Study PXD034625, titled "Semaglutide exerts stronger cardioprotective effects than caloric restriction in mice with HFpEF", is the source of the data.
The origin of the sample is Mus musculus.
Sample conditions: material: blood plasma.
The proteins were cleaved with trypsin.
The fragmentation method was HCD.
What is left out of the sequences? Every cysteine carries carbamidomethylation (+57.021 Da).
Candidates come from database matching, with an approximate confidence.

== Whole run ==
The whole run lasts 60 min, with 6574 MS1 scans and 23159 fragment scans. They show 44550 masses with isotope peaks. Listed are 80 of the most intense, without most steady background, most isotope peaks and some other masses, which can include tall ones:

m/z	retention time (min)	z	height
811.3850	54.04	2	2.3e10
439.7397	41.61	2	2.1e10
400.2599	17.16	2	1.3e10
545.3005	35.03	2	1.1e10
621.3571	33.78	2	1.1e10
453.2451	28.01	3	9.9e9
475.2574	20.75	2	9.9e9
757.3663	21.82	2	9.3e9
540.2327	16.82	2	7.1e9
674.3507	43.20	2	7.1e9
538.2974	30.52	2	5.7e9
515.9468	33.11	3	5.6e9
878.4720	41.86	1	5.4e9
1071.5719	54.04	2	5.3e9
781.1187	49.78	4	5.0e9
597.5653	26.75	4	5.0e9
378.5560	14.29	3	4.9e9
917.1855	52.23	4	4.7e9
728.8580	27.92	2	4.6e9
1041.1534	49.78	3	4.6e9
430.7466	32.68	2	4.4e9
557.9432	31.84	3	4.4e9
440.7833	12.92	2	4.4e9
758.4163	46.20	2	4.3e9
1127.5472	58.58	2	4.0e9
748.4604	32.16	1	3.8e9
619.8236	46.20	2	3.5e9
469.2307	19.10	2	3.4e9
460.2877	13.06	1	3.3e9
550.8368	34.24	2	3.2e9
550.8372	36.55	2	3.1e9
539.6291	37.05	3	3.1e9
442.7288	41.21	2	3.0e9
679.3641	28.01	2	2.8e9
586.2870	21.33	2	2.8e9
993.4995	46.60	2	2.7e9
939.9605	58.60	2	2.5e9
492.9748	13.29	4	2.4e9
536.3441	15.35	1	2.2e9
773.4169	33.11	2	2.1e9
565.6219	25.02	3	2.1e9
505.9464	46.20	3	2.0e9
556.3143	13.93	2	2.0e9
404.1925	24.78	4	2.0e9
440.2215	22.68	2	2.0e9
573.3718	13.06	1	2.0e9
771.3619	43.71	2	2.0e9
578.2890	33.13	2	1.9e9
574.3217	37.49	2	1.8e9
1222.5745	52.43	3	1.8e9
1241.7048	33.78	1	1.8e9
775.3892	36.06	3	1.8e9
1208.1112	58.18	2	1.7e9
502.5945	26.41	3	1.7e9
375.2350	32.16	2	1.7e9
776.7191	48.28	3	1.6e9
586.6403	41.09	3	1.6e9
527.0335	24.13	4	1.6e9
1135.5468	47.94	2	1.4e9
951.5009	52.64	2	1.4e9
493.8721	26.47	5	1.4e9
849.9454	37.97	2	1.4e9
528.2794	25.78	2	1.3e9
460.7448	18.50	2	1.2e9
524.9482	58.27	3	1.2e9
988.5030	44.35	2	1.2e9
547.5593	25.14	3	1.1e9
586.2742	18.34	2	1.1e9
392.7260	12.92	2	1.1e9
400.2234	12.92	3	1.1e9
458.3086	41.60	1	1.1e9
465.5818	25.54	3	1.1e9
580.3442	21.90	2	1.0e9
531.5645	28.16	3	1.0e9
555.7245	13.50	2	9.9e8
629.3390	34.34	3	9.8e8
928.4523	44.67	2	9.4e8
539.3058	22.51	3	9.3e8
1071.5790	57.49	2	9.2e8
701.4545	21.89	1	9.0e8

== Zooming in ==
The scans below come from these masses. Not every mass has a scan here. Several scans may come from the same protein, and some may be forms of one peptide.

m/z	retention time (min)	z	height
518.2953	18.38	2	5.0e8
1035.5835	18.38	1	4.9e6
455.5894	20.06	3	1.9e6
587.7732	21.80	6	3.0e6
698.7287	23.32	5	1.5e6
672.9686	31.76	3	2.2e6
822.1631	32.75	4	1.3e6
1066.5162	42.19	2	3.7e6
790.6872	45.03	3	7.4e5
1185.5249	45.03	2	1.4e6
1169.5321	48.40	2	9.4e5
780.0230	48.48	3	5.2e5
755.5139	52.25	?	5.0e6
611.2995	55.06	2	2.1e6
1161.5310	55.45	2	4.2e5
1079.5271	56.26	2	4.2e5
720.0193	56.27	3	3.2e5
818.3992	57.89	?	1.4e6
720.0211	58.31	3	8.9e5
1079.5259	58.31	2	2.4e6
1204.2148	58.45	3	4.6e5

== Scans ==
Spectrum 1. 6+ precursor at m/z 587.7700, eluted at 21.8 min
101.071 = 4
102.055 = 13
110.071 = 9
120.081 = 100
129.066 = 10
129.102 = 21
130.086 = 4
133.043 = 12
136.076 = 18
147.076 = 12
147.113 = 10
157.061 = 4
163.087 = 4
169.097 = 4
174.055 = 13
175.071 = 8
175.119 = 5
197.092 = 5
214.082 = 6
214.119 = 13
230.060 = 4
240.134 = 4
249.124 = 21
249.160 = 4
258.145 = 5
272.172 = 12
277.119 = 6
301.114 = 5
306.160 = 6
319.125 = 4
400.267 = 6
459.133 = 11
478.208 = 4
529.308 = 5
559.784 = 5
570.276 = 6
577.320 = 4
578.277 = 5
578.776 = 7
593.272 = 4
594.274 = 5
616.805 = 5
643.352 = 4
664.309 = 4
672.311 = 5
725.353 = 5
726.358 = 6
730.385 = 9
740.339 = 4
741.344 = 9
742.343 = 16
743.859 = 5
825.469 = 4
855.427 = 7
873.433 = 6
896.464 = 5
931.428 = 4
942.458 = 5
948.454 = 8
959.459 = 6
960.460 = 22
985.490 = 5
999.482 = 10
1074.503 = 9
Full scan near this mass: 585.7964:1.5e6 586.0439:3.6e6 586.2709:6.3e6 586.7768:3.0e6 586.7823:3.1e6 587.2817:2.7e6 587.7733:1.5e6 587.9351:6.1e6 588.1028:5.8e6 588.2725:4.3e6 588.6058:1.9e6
Peak identities: y1 +R = 175.119, y2 +P = 272.172, y3 +K = 400.267, y4 +E = 529.308, y5 +N = 643.352, y6 +S = 730.385, y7 +W(diox) = 948.454, y9 2+ +GL = 559.784, y10 2+ +N = 616.805, b2 +FE = 277.119, a2 = 249.124, internal ENG = 301.114, imm. E = 102.055, imm. H = 110.071, imm. F = 120.081, imm. C(cam) = 133.043
Candidate: FECNSGFKIEGHKEIHCSENGLW(diox)SNEKPR
Estimated probability: 40%

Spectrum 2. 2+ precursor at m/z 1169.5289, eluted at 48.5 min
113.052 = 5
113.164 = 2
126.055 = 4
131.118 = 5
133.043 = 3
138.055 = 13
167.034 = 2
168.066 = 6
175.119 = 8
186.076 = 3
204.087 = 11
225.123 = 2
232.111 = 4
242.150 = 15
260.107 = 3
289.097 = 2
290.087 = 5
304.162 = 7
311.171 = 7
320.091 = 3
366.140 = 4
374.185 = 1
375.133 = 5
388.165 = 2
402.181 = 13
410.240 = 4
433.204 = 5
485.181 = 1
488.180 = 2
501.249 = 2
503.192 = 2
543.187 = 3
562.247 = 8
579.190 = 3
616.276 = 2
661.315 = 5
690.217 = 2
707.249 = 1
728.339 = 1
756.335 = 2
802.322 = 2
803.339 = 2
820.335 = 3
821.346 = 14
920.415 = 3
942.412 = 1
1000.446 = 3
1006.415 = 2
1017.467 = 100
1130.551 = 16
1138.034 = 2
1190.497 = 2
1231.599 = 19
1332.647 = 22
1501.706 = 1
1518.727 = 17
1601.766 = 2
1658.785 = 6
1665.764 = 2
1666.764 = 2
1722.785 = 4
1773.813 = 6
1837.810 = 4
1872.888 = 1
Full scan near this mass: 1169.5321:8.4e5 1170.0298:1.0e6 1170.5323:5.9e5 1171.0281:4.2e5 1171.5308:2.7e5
Peak identities: y1 +R = 175.119, y2 +E = 304.162, y3 +E = 433.204, y4 +E = 562.247, y5 +V = 661.315, y6 +C = 821.346, y7 +V = 920.415, y8 +P = 1017.467, y9 +L = 1130.551, y10 +T = 1231.599, y11 +T = 1332.647, y12 +W = 1518.727, y13 +M(ox) = 1665.764, y14 +G = 1722.785, y15 +D = 1837.810, b2 +IQ = 242.150, b3 +C = 402.181, b4 +V = 501.249, b5 +D = 616.276, b7 +GM(ox) = 820.335, b8 +W = 1006.415, y6-H2O = 803.339, y8-NH3 = 1000.446, y12-NH3 = 1501.706, y13-CH4SO = 1601.766, y14-CH4SO = 1658.785, y15-CH4SO = 1773.813, y16-CH4SO = 1872.888, b2-NH3 = 225.123, b7-CH4SO = 756.335, b7-H2O = 802.322, b8-CH4SO = 942.412, b10-H2O = 1190.497, a3 = 374.185, internal CV-CO = 232.111, internal CV = 260.107, internal QC = 289.097, internal DGM(ox) = 320.091, internal CVD = 375.133, internal QCV = 388.165, internal QCVD = 503.192, imm. C(cam) = 133.043, y13 13C = 1666.764
Candidate: IQCVDGM(ox)WTTLPVCVEEER
Estimated probability: 99%

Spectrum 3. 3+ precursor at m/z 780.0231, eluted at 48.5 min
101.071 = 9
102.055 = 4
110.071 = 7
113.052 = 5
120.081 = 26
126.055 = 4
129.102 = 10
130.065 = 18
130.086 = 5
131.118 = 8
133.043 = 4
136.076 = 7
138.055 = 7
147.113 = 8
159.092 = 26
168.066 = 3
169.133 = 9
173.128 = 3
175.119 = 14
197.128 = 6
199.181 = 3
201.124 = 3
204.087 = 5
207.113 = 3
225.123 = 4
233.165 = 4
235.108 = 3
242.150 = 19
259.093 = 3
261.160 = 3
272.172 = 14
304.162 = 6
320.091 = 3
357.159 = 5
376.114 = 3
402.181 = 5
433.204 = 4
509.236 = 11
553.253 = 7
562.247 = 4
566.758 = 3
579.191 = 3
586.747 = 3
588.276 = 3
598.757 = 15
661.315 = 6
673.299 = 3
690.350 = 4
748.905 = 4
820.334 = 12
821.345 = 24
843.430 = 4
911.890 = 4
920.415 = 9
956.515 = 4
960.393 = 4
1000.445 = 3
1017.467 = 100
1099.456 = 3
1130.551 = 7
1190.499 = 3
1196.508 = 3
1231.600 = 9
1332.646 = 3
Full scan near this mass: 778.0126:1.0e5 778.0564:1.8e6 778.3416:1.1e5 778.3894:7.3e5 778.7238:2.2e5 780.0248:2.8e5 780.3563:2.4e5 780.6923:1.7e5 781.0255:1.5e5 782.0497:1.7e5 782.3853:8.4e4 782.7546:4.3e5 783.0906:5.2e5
The same neutral mass as scan 2, in a different charge state and at about the same time. Recurring here: scan 2's y4, y5, y6, y7, y8, y9, y10 and y11.
Peak identities: y1 +R = 175.119, y2 +E = 304.162, y3 +E = 433.204, y4 +E = 562.247, y5 +V = 661.315, y6 +C = 821.345, y7 +V = 920.415, y8 +P = 1017.467, y8 2+ = 509.236, y9 +L = 1130.551, y10 +T = 1231.600, y11 +T = 1332.646, b2 +IQ = 242.150, b3 +C = 402.181, b6 +VDG = 673.299, b7 +M(ox) = 820.334, y8-NH3 = 1000.445, b2-NH3 = 225.123, b10-H2O = 1190.499, internal PV-CO = 169.133, internal PV = 197.128, internal EE = 259.093, internal DGM(ox) = 320.091, internal PVC = 357.159, imm. Q = 101.071, imm. E = 102.055, imm. C(cam) = 133.043, imm. W = 159.092
Candidate: IQCVDGM(ox)WTTLPVCVEEER
Estimated probability: 99%

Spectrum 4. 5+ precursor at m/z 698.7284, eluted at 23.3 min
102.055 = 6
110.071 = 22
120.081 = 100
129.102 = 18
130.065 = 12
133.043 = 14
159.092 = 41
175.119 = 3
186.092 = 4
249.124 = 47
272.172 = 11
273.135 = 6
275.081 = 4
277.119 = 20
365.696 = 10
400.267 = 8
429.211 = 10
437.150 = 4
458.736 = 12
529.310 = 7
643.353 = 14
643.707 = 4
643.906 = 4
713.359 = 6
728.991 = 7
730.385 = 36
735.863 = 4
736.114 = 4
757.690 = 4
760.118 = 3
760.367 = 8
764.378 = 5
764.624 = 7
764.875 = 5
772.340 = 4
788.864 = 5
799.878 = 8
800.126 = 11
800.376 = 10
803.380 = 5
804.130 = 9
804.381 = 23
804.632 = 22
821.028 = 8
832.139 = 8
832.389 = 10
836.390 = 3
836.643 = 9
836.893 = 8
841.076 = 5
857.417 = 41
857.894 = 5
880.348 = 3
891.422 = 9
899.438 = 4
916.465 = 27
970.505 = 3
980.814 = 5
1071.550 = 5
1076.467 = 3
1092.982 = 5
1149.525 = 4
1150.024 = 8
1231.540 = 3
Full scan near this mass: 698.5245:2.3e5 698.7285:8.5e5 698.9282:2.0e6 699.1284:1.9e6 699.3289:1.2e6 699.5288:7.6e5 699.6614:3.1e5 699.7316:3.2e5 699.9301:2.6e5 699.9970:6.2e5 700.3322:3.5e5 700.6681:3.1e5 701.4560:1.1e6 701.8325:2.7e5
Peak identities: y1 +R = 175.119, y2 +P = 272.172, y3 +K = 400.267, y4 +E = 529.310, y5 +N = 643.353, y6 +S = 730.385, y6 2+ = 365.696, y7 +W = 916.465, y7 2+ = 458.736, y13 2+ = 788.864, b2 +FE = 277.119, b3 +C = 437.150, b14 2+ = 832.389, b21 3+ = 821.028, y6-NH3 = 713.359, y7-NH3 = 899.438, a2 = 249.124, internal CN = 275.081, imm. E = 102.055, imm. H = 110.071, imm. F = 120.081, imm. C(cam) = 133.043, imm. W = 159.092
Candidate: FECNSGFKIEGHKEIHCSENGLWSNEKPR
Estimated probability: 90%

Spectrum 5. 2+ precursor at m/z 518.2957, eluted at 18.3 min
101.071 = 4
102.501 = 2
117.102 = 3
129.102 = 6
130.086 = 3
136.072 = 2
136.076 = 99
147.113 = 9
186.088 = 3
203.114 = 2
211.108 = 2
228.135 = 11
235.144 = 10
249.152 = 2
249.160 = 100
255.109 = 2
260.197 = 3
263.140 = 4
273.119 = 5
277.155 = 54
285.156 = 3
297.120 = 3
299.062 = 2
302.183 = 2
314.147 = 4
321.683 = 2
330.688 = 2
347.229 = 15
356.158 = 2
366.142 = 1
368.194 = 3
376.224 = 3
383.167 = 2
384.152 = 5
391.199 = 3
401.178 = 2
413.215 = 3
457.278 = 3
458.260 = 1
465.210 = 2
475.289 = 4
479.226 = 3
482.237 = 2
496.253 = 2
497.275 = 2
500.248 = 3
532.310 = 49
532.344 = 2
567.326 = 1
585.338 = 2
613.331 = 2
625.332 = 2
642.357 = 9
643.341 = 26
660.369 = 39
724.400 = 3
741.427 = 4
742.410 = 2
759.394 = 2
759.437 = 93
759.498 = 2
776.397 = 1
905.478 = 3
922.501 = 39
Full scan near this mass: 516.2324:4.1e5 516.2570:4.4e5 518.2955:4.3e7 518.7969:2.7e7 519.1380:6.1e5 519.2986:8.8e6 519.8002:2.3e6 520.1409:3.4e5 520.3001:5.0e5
Peak identities: y1 +K = 147.113, y2 +L = 260.197, y3 +S = 347.229, y4 +Q = 475.289, y5 +G = 532.310, y6 +Q = 660.369, y6 2+ = 330.688, y7 +V = 759.437, y8 +Y = 922.501, b2 +IY = 277.155, b3 +V = 376.224, b7 = 776.397, y1-H2O = 129.102, y1-NH3 = 130.086, y4-H2O = 457.278, y4-NH3 = 458.260, y6-H2O = 642.357, y6-NH3 = 643.341, y6-H2O 2+ = 321.683, y7-H2O = 741.427, y7-NH3 = 742.410, y8-NH3 = 905.478, a2 = 249.160, internal QG = 186.088, internal VQ = 228.135, internal YV-CO = 235.144, internal GQS-H2O = 255.109, internal YV = 263.140, internal GQS = 273.119, internal VQG = 285.156, internal QGQ = 314.147, internal YVQ = 391.199, internal QGQS = 401.178, internal VQGQ = 413.215, imm. Q = 101.071, imm. Y = 136.076
Candidate: IYVQGQSLK
Estimated probability: 99%

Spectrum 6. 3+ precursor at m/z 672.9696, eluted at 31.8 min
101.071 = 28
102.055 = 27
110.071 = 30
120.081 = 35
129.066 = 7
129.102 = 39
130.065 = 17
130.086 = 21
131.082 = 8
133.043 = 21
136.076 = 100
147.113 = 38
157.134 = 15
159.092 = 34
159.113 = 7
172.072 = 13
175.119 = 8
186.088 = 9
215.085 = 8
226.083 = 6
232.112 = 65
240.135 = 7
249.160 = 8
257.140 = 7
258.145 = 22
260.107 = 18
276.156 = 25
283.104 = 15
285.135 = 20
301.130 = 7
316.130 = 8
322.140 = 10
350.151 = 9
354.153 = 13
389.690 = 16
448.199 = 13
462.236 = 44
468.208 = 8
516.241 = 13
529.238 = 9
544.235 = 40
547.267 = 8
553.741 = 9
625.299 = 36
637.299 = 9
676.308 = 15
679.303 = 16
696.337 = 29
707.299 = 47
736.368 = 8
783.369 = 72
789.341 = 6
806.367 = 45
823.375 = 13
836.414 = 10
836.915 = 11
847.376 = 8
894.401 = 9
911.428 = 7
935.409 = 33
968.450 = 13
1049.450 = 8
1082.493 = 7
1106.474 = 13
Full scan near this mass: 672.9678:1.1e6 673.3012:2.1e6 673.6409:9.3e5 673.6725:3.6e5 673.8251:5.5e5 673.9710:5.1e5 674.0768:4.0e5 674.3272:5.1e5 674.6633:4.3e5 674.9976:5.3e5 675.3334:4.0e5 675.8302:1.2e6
Peak identities: y1 +K = 147.113, y2 +E = 276.156, y3 +W = 462.236, y4 +Y = 625.299, y5 +A = 696.337, y6 +S = 783.369, y7 +Q = 911.428, y8 +G = 968.450, y9 +N = 1082.493, b2 +CV = 260.107, b4 +FH = 544.235, b5 +Y = 707.299, b5 2+ = 354.153, b6 +V = 806.367, b7 +E = 935.409, b7 2+ = 468.208, b8 +N = 1049.450, b9 +G = 1106.474, b9 2+ = 553.741, y1-H2O = 129.102, y1-NH3 = 130.086, y2-H2O = 258.145, y5-NH3 = 679.303, y7-NH3 = 894.401, a1 = 133.043, a2 = 232.112, a4 = 516.241, internal NG = 172.072, internal GQ = 186.088, internal FH-CO = 257.140, internal FH = 285.135, internal HY = 301.130, internal WE = 316.130, internal SAY = 322.140, internal YW = 350.151, internal FHY = 448.199, internal HYVE = 529.238, internal VFHY = 547.267, imm. Q = 101.071, imm. E = 102.055, imm. H = 110.071, imm. F = 120.081, imm. Y = 136.076, imm. W = 159.092
Candidate: CVFHYVENGQSAYWEK
Estimated probability: 99%

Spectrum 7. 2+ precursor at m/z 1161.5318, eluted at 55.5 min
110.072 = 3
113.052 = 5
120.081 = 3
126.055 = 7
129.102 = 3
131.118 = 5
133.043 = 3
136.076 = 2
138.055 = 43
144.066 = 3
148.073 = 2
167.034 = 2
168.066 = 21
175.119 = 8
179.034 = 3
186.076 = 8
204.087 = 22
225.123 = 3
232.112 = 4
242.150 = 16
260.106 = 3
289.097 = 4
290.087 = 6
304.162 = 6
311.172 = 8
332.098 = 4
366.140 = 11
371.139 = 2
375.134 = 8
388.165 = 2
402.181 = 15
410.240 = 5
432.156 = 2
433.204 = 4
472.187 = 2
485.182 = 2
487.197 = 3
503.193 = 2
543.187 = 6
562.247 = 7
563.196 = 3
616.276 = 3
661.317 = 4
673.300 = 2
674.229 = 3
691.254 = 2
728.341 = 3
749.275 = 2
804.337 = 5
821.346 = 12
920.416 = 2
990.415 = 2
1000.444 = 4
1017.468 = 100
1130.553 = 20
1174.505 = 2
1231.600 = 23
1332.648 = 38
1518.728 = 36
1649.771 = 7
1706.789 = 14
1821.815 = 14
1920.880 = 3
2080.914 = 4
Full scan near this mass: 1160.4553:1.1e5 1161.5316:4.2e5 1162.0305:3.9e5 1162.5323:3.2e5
Relative to scan 2, the neutral mass is about 15.99 Da lighter. Shared peaks include that scan's y5, y6, y7, y8, y9, y10, y11 and y12. Moved by the same mass: that scan's b7 to 804.337, b8 to 990.415, y13 to 1649.771, y14 to 1706.789, y15 to 1821.815.
Peak identities: y1 +R = 175.119, y2 +E = 304.162, y3 +E = 433.204, y4 +E = 562.247, y5 +V = 661.317, y6 +C = 821.346, y7 +V = 920.416, y8 +P = 1017.468, y9 +L = 1130.553, y10 +T = 1231.600, y11 +T = 1332.648, y12 +W = 1518.728, y13 +M = 1649.771, y14 +G = 1706.789, y15 +D = 1821.815, y16 +V = 1920.880, y17 +C = 2080.914, b2 +IQ = 242.150, b3 +C = 402.181, b5 +VD = 616.276, b6 +G = 673.300, b7 +M = 804.337, b8 +W = 990.415, y8-NH3 = 1000.444, b2-NH3 = 225.123, b10-H2O = 1174.505, internal CV-CO = 232.112, internal CV = 260.106, internal QC = 289.097, internal CVD = 375.134, internal QCV = 388.165, internal CVDG = 432.156, internal QCVD = 503.193, imm. C(cam) = 133.043
Candidate: IQCVDGMWTTLPVCVEEER
Estimated probability: 99%

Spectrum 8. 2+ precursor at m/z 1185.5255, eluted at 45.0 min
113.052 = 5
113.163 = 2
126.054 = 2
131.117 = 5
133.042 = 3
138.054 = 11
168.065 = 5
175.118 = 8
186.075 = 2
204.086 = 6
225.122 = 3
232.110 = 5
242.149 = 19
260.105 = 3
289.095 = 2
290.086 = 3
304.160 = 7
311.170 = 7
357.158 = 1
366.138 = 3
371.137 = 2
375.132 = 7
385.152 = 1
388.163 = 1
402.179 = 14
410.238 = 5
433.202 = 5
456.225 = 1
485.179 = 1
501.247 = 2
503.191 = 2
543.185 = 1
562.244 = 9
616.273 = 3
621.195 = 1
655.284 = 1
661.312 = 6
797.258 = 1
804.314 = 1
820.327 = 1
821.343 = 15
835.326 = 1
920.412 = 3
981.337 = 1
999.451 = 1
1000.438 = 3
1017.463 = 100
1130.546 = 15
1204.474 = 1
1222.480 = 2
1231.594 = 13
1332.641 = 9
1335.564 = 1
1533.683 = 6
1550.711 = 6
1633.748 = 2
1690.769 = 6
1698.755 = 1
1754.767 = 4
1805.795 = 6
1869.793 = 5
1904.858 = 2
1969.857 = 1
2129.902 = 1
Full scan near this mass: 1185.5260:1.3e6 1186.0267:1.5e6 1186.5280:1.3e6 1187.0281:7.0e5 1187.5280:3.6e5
Against scan 3, this peptide measures about 31.99 Da heavier. Recurring here: that scan's y4, y5, y6, y7, y8, y9, y10 and y11.
Peak identities: y1 +R = 175.118, y2 +E = 304.160, y3 +E = 433.202, y4 +E = 562.244, y5 +V = 661.312, y6 +C = 821.343, y7 +V = 920.412, y8 +P = 1017.463, y9 +L = 1130.546, y10 +T = 1231.594, y11 +T = 1332.641, y12 +W(diox) = 1550.711, y14 +GM(ox) = 1754.767, y15 +D = 1869.793, b2 +IQ = 242.149, b3 +C = 402.179, b4 +V = 501.247, b5 +D = 616.273, b7 +GM(ox) = 820.327, y6-NH3 = 804.314, y8-H2O = 999.451, y8-NH3 = 1000.438, y12-NH3 = 1533.683, y13-CH4SO = 1633.748, y14-CH4SO = 1690.769, y15-CH4SO = 1805.795, y16-CH4SO = 1904.858, b2-NH3 = 225.122, b3-NH3 = 385.152, b6-H2O = 655.284, b10-H2O = 1222.480, b11-H2O = 1335.564, internal CV-CO = 232.110, internal CV = 260.105, internal QC = 289.095, internal PVC = 357.158, internal CVD = 375.132, internal QCV = 388.163, internal PVCV = 456.225, internal QCVD = 503.191, imm. C(cam) = 133.042
Candidate: IQCVDGM(ox)W(diox)TTLPVCVEEER
Estimated probability: 90%

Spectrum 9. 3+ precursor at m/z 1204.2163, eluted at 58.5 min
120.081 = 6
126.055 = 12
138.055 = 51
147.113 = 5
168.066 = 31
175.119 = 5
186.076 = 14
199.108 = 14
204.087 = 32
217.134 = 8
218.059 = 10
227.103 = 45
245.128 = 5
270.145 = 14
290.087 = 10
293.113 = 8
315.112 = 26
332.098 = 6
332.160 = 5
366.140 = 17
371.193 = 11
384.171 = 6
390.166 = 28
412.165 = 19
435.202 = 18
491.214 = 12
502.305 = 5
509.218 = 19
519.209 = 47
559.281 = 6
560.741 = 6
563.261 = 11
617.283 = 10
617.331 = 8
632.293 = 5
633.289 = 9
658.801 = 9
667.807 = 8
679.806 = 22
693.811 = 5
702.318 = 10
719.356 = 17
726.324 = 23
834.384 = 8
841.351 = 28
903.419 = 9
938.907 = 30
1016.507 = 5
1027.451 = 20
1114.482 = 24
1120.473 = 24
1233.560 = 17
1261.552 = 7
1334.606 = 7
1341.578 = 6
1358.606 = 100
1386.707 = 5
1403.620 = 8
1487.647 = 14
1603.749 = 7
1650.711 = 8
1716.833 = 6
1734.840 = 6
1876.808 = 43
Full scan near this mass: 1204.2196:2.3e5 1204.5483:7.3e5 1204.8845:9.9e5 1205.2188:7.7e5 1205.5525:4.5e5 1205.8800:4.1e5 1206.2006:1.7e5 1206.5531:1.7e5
Peak identities: y1 +K = 147.113, y3 +CQ = 435.202, y4 +Q = 563.261, y5 +Y = 726.324, y6 +D = 841.351, y8 +SV = 1027.451, y9 +S = 1114.482, y10 +F = 1261.552, y11 +P = 1358.606, y11 2+ = 679.806, y12 +E = 1487.647, y13 +Y = 1650.711, y15 +PE = 1876.808, y15 2+ = 938.907, b2 +CG = 218.059, b3 +P = 315.112, b4 +P = 412.165, b5 +P = 509.218, b7 +PI = 719.356, b8 +D = 834.384, b11 +NGD = 1120.473, b12 +I = 1233.560, b13 +T = 1334.606, b17 = 1734.840, y11-NH3 = 1341.578, b14-H2O = 1403.620, b16-H2O = 1603.749, b17-H2O = 1716.833, a4 = 384.171, internal PE-CO = 199.108, internal PF-CO = 217.134, internal PE = 227.103, internal PF = 245.128, internal EY = 293.113, internal PFS = 332.160, internal PEY = 390.166, internal PPPPI = 502.305, internal PEYE = 519.209, internal PPPPID = 617.331, internal PFSSVD = 633.289, imm. F = 120.081
Candidate: CGPPPPIDNGDITSLSLPEYEPFSSVDYQCQK
Estimated probability: 99%

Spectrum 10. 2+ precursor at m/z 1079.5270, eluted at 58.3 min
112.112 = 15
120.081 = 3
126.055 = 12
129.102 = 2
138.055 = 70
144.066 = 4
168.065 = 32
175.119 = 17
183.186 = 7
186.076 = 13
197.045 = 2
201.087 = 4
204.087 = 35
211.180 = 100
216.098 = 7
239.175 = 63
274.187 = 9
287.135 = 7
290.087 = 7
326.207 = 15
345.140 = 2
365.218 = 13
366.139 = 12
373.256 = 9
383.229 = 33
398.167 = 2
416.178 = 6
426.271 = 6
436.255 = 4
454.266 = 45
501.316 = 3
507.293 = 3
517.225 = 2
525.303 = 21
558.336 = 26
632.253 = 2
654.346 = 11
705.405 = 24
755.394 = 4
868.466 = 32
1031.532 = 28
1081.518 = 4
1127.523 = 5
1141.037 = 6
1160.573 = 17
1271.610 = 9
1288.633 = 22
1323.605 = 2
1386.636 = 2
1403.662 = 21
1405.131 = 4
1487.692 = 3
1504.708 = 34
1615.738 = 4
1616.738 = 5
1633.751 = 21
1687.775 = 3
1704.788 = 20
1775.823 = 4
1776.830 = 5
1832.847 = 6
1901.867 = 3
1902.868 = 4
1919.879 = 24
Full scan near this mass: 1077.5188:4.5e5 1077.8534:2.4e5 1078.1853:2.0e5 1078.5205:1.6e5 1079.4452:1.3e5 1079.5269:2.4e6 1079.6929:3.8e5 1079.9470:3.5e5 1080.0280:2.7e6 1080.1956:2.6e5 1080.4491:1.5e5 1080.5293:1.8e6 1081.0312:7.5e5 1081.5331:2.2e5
Peak identities: y1 +R = 175.119, y2 +V = 274.187, y3 +V = 373.256, y4 +Q = 501.316, y5 +G = 558.336, y6 +F = 705.405, y7 +Y = 868.466, y8 +Y = 1031.532, y9 +E = 1160.573, y10 +Q = 1288.633, y11 +D = 1403.662, y12 +T = 1504.708, y13 +E = 1633.751, y14 +A = 1704.788, y15 +A = 1775.823, y16 +G = 1832.847, y17 +S = 1919.879, b2 +(+26)-IV = 239.175, b3 +S = 326.207, b4 +G = 383.229, b5 +A = 454.266, b6 +A = 525.303, b7 +E = 654.346, b8 +T = 755.394, b11 +DQE = 1127.523, y10-NH3 = 1271.610, y11-NH3 = 1386.636, y12-NH3 = 1487.692, y13-H2O = 1615.738, y14-NH3 = 1687.775, y17-H2O = 1901.867, y17-NH3 = 1902.868, b4-H2O = 365.218, b5-H2O = 436.255, b6-H2O = 507.293, a1 = 112.112, a2 = 211.180, a5 = 426.271, internal AE = 201.087, internal SGA = 216.098, internal SGAA = 287.135, internal TDQ = 345.140, imm. F = 120.081, y13-H2O 13C = 1616.738, y15 13C = 1776.830
Candidate: (+26)-IVSGAAETDQEYYFGQVVR
Estimated probability: 80%

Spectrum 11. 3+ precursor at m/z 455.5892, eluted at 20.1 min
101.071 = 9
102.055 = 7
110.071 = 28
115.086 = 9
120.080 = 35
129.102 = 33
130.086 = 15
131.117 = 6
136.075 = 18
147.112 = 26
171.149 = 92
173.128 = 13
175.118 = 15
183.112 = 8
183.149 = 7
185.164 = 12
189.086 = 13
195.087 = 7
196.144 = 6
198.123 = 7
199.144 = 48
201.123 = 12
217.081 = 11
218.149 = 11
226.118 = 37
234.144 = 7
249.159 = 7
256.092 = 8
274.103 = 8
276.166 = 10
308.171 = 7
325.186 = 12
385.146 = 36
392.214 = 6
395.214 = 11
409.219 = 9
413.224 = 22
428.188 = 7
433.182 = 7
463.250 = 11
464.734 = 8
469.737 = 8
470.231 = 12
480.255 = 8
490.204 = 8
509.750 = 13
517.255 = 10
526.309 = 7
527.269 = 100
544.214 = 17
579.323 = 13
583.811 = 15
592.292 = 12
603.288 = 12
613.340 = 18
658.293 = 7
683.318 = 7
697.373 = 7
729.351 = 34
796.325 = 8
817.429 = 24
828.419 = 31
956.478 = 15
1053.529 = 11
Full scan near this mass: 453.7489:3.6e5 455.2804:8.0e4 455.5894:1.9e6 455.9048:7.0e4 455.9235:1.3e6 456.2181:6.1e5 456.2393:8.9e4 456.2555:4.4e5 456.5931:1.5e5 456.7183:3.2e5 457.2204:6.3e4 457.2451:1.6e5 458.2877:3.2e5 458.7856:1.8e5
Peak identities: y1 +K = 147.112, y2 +S = 234.144, y4 +TG = 392.214, y5 +A = 463.250, y6 +E = 592.292, y7 +H = 729.351, y8 +V = 828.419, y9 +Q = 956.478, y10 +P = 1053.529, y10 2+ = 527.269, y11 2+ +L = 583.811, b2 +VV = 199.144, y1-H2O = 129.102, y1-NH3 = 130.086, y9-H2O 2+ = 469.737, y9-NH3 2+ = 470.231, a2 = 171.149, internal PQ-CO = 198.123, internal PQ = 226.118, internal PQV = 325.186, imm. Q = 101.071, imm. E = 102.055, imm. H = 110.071
Candidate: VVLPQVHEATGSK
Estimated probability: 99%

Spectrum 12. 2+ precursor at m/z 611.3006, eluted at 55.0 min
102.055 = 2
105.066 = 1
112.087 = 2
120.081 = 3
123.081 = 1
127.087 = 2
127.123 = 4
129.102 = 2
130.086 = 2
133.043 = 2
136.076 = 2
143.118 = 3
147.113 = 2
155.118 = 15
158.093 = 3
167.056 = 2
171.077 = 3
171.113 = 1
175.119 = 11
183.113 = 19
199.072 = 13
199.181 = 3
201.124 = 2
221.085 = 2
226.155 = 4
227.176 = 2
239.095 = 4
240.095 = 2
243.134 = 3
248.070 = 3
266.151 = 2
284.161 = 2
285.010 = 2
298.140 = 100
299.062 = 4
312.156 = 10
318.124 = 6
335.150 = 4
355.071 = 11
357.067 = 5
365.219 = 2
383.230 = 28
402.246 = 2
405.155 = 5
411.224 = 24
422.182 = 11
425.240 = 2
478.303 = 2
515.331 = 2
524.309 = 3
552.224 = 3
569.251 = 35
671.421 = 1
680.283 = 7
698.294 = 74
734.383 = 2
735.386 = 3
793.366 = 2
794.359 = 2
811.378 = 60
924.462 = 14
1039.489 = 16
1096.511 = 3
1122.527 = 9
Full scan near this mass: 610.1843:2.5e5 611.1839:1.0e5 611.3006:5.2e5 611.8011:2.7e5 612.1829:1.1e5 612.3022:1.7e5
Peak identities: y1 +R = 175.119, y2 +C = 335.150, y3 +S = 422.182, y4 +F = 569.251, y5 +E = 698.294, y6 +L = 811.378, y7 +L = 924.462, y8 +D = 1039.489, y9 +G = 1096.511, b2 +(+26)-VG = 183.113, b3 +D = 298.140, b4 +L = 411.224, b5 +L = 524.309, y1-NH3 = 158.093, y2-NH3 = 318.124, y3-NH3 = 405.155, y4-NH3 = 552.224, y5-H2O = 680.283, y6-H2O = 793.366, y6-NH3 = 794.359, a2 = 155.118, a4 = 383.230, internal LL-CO = 199.181, internal LL = 227.176, internal LE = 243.134, internal SC = 248.070, imm. E = 102.055, imm. R-NH3 = 112.087, imm. F = 120.081, imm. C(cam) = 133.043
Candidate: (+26)-VGDLLEFSCR
Estimated probability: 85%

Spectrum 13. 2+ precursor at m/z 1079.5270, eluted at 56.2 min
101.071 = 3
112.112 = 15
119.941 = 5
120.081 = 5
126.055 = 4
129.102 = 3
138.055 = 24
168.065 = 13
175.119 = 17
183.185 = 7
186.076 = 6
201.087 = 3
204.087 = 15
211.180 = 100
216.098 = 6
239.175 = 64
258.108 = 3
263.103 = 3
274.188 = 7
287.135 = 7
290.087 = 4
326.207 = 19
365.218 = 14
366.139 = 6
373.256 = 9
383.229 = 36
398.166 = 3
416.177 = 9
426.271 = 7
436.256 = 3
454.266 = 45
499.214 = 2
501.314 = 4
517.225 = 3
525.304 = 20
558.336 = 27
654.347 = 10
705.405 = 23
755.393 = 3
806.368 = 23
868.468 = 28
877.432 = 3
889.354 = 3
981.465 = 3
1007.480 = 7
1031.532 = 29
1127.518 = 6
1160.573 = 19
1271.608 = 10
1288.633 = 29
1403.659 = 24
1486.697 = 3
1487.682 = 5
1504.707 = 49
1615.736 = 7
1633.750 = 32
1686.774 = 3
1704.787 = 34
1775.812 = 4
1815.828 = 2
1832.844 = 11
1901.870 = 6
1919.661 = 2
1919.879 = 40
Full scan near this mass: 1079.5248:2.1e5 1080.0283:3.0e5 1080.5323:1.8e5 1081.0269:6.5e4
Peak identities: y1 +R = 175.119, y2 +V = 274.188, y3 +V = 373.256, y4 +Q = 501.314, y5 +G = 558.336, y6 +F = 705.405, y7 +Y = 868.468, y8 +Y = 1031.532, y9 +E = 1160.573, y10 +Q = 1288.633, y11 +D = 1403.659, y12 +T = 1504.707, y13 +E = 1633.750, y14 +A = 1704.787, y15 +A = 1775.812, y16 +G = 1832.844, y17 +S = 1919.879, b2 +(+26)-IV = 239.175, b3 +S = 326.207, b4 +G = 383.229, b5 +A = 454.266, b6 +A = 525.304, b7 +E = 654.347, b8 +T = 755.393, b11 +DQE = 1127.518, y10-NH3 = 1271.608, y12-H2O = 1486.697, y12-NH3 = 1487.682, y13-H2O = 1615.736, y14-H2O = 1686.774, y16-NH3 = 1815.828, y17-H2O = 1901.870, b4-H2O = 365.218, b5-H2O = 436.256, a1 = 112.112, a2 = 211.180, a5 = 426.271, internal AE = 201.087, internal SGA = 216.098, internal QE = 258.108, internal SGAA = 287.135, imm. Q = 101.071, imm. F = 120.081
Candidate: (+26)-IVSGAAETDQEYYFGQVVR
Estimated probability: 85%

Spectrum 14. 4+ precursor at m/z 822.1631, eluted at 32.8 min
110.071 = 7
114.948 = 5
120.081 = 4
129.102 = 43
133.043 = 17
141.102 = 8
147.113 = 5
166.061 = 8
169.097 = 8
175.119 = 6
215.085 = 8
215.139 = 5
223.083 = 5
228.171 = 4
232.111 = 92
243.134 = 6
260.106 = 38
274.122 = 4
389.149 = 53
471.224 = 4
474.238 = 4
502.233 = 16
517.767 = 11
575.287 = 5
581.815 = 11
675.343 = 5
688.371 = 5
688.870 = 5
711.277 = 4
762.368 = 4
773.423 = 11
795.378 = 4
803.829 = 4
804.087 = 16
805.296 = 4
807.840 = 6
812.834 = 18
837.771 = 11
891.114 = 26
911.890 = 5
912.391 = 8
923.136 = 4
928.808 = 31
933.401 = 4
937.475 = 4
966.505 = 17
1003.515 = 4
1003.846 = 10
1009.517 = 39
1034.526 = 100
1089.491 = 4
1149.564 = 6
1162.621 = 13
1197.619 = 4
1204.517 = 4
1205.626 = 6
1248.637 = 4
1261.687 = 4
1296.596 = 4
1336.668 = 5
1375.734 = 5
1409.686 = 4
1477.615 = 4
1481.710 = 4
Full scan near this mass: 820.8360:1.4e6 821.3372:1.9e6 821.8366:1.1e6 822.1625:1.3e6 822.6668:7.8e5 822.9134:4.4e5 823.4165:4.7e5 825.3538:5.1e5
Peak identities: y1 +R = 175.119, y5 = 675.343, y7 +VY = 937.475, y8 +P = 1034.526, y8 2+ = 517.767, y9 +K = 1162.621, y9 2+ = 581.815, y10 +V = 1261.687, y11 +N = 1375.734, y11 2+ = 688.371, y13 2+ +GI = 773.423, y21 2+ = 1205.626, y21 3+ = 804.087, y22 3+ +T = 837.771, y23 3+ +C = 891.114, y24 3+ +L = 928.808, y25 3+ +I = 966.505, y26 3+ +E = 1009.517, b2 +CV = 260.106, b3 +E = 389.149, b4 +I = 502.233, a1 = 133.043, a2 = 232.111, a4 = 474.238, internal EI-CO = 215.139, internal VK = 228.171, internal EI = 243.134, internal LC = 274.122, y11 2+ 13C = 688.870
Candidate: CVEILCTPPRVENGDGINVKPVYKENER
Estimated probability: 99%

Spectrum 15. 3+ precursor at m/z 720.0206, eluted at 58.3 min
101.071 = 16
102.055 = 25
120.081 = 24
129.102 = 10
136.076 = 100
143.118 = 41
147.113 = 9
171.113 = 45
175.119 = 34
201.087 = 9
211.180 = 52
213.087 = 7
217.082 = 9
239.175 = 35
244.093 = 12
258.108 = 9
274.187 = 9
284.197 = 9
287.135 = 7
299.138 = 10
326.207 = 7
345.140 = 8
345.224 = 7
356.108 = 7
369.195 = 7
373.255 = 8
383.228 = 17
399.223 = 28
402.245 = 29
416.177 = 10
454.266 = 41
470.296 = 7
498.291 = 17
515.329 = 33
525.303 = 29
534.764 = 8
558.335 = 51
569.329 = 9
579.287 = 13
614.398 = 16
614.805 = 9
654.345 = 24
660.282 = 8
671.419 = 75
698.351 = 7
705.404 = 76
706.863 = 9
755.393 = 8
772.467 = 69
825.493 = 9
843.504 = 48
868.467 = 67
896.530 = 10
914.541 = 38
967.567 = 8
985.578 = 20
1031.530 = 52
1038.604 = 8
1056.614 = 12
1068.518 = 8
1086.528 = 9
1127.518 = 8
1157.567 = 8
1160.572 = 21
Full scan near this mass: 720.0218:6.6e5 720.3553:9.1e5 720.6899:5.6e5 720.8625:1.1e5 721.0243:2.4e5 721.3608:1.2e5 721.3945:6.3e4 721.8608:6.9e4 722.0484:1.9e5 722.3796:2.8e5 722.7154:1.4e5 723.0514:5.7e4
Same neutral mass as scan 13, in a different charge state, but 2 min later. Recurring here: that scan's y1, y2, y3, y5, y6, y7, y8 and y9.
Peak identities: y1 +R = 175.119, y2 +V = 274.187, y3 +V = 373.255, y5 +GQ = 558.335, y6 +F = 705.404, y7 +Y = 868.467, y8 +Y = 1031.530, y9 +E = 1160.572, b2 +(+26)-IV = 239.175, b3 +S = 326.207, b4 +G = 383.228, b5 +A = 454.266, b6 +A = 525.303, b7 +E = 654.345, b8 +T = 755.393, b11 +DQE = 1127.518, a2 = 211.180, internal AE = 201.087, internal TD = 217.082, internal DQ = 244.093, internal QE = 258.108, internal SGAA = 287.135, internal TDQ = 345.140, imm. Q = 101.071, imm. E = 102.055, imm. F = 120.081, imm. Y = 136.076
Candidate: (+26)-IVSGAAETDQEYYFGQVVR
Estimated probability: 85%

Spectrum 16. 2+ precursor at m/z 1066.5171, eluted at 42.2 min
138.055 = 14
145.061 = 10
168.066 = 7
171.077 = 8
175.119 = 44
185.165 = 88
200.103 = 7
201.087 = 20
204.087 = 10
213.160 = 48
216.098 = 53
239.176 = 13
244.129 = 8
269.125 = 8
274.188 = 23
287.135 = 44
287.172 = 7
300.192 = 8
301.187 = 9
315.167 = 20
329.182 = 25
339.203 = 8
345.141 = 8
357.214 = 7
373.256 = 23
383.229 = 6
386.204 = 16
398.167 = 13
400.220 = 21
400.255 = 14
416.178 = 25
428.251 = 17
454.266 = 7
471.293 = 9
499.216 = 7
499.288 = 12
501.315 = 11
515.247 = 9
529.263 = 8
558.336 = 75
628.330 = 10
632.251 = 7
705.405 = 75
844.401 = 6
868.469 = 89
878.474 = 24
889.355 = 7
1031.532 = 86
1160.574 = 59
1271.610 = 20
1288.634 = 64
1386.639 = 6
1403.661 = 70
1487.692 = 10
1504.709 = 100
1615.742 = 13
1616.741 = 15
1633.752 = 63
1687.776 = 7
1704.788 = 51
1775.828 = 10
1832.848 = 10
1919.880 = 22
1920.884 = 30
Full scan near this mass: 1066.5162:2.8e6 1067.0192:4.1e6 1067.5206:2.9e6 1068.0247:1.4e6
Against scan 13, the neutral mass is about 26.02 Da lighter. Shared peaks include that scan's y10, y11, y12, y13, y14, y15, y16 and y17. Shifted by that mass: that scan's b2 to 213.160, b3 to 300.192, b4 to 357.214, b5 to 428.251, b6 to 499.288.
Peak identities: y1 +R = 175.119, y2 +V = 274.188, y3 +V = 373.256, y4 +Q = 501.315, y5 +G = 558.336, y6 +F = 705.405, y7 +Y = 868.469, y8 +Y = 1031.532, y9 +E = 1160.574, y10 +Q = 1288.634, y11 +D = 1403.661, y12 +T = 1504.709, y13 +E = 1633.752, y14 +A = 1704.788, y15 +A = 1775.828, y16 +G = 1832.848, y17 +S = 1919.880, b2 +IV = 213.160, b3 +S = 300.192, b4 +G = 357.214, b5 +A = 428.251, b6 +A = 499.288, b7 +E = 628.330, b9 +TD = 844.401, y10-NH3 = 1271.610, y11-NH3 = 1386.639, y12-NH3 = 1487.692, y13-H2O = 1615.742, y14-NH3 = 1687.776, b4-H2O = 339.203, a2 = 185.165, a5 = 400.255, a6 = 471.293, internal SG = 145.061, internal GAA = 200.103, internal AE = 201.087, internal SGA = 216.098, internal VSG = 244.129, internal SGAA = 287.135, internal VSGA = 315.167, internal TDQ = 345.141, y13-H2O 13C = 1616.741, y17 13C = 1920.884
Candidate: IVSGAAETDQEYYFGQVVR
Estimated probability: 99%

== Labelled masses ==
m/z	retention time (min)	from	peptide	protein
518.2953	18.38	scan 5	IYVQGQSLK	Cfhr4
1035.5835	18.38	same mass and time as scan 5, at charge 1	IYVQGQSLK	Cfhr4
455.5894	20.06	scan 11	VVLPQVHEATGSK	F8
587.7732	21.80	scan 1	FECNSGFKIEGHKEIHCSENGLW(diox)SNEKPR (only a guess)	Cfh, if the peptide is right
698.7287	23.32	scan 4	FECNSGFKIEGHKEIHCSENGLWSNEKPR	Cfh
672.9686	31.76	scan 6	CVFHYVENGQSAYWEK	Cfhr4
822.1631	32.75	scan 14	CVEILCTPPRVENGDGINVKPVYKENER	Cfh
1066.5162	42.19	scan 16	IVSGAAETDQEYYFGQVVR	Cfh
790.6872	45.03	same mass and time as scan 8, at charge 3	IQCVDGM(ox)W(diox)TTLPVCVEEER	Cfhr4
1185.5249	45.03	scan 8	IQCVDGM(ox)W(diox)TTLPVCVEEER	Cfhr4
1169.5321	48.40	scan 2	IQCVDGM(ox)WTTLPVCVEEER	Cfhr4
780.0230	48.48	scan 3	IQCVDGM(ox)WTTLPVCVEEER	Cfhr4
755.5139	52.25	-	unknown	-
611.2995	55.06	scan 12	(+26)-VGDLLEFSCR	Cfhr4
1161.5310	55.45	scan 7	IQCVDGMWTTLPVCVEEER	Cfhr4
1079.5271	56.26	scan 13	(+26)-IVSGAAETDQEYYFGQVVR	Cfh
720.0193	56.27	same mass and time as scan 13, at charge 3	(+26)-IVSGAAETDQEYYFGQVVR	Cfh
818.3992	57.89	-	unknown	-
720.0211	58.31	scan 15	(+26)-IVSGAAETDQEYYFGQVVR	Cfh
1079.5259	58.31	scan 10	(+26)-IVSGAAETDQEYYFGQVVR (uncertain)	Cfh, if the peptide is right
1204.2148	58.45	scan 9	CGPPPPIDNGDITSLSLPEYEPFSSVDYQCQK	Cfhr4

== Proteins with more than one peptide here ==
- Scans 2, 3, 5, 6, 7, 8, 9 and 12: 5 peptides of Complement factor H-related protein C (Cfhr4, Q0KHD3). These scans cover residues 92-116, 292-301, 374-392 and 759-790 of its 879 residues.
- Scans 4, 13, 14, 15 and 16: 3 peptides of Complement factor H (Cfh, P06909). These scans cover residues 157-232 of its 1234 residues. Scans 1 and 10 may belong here too.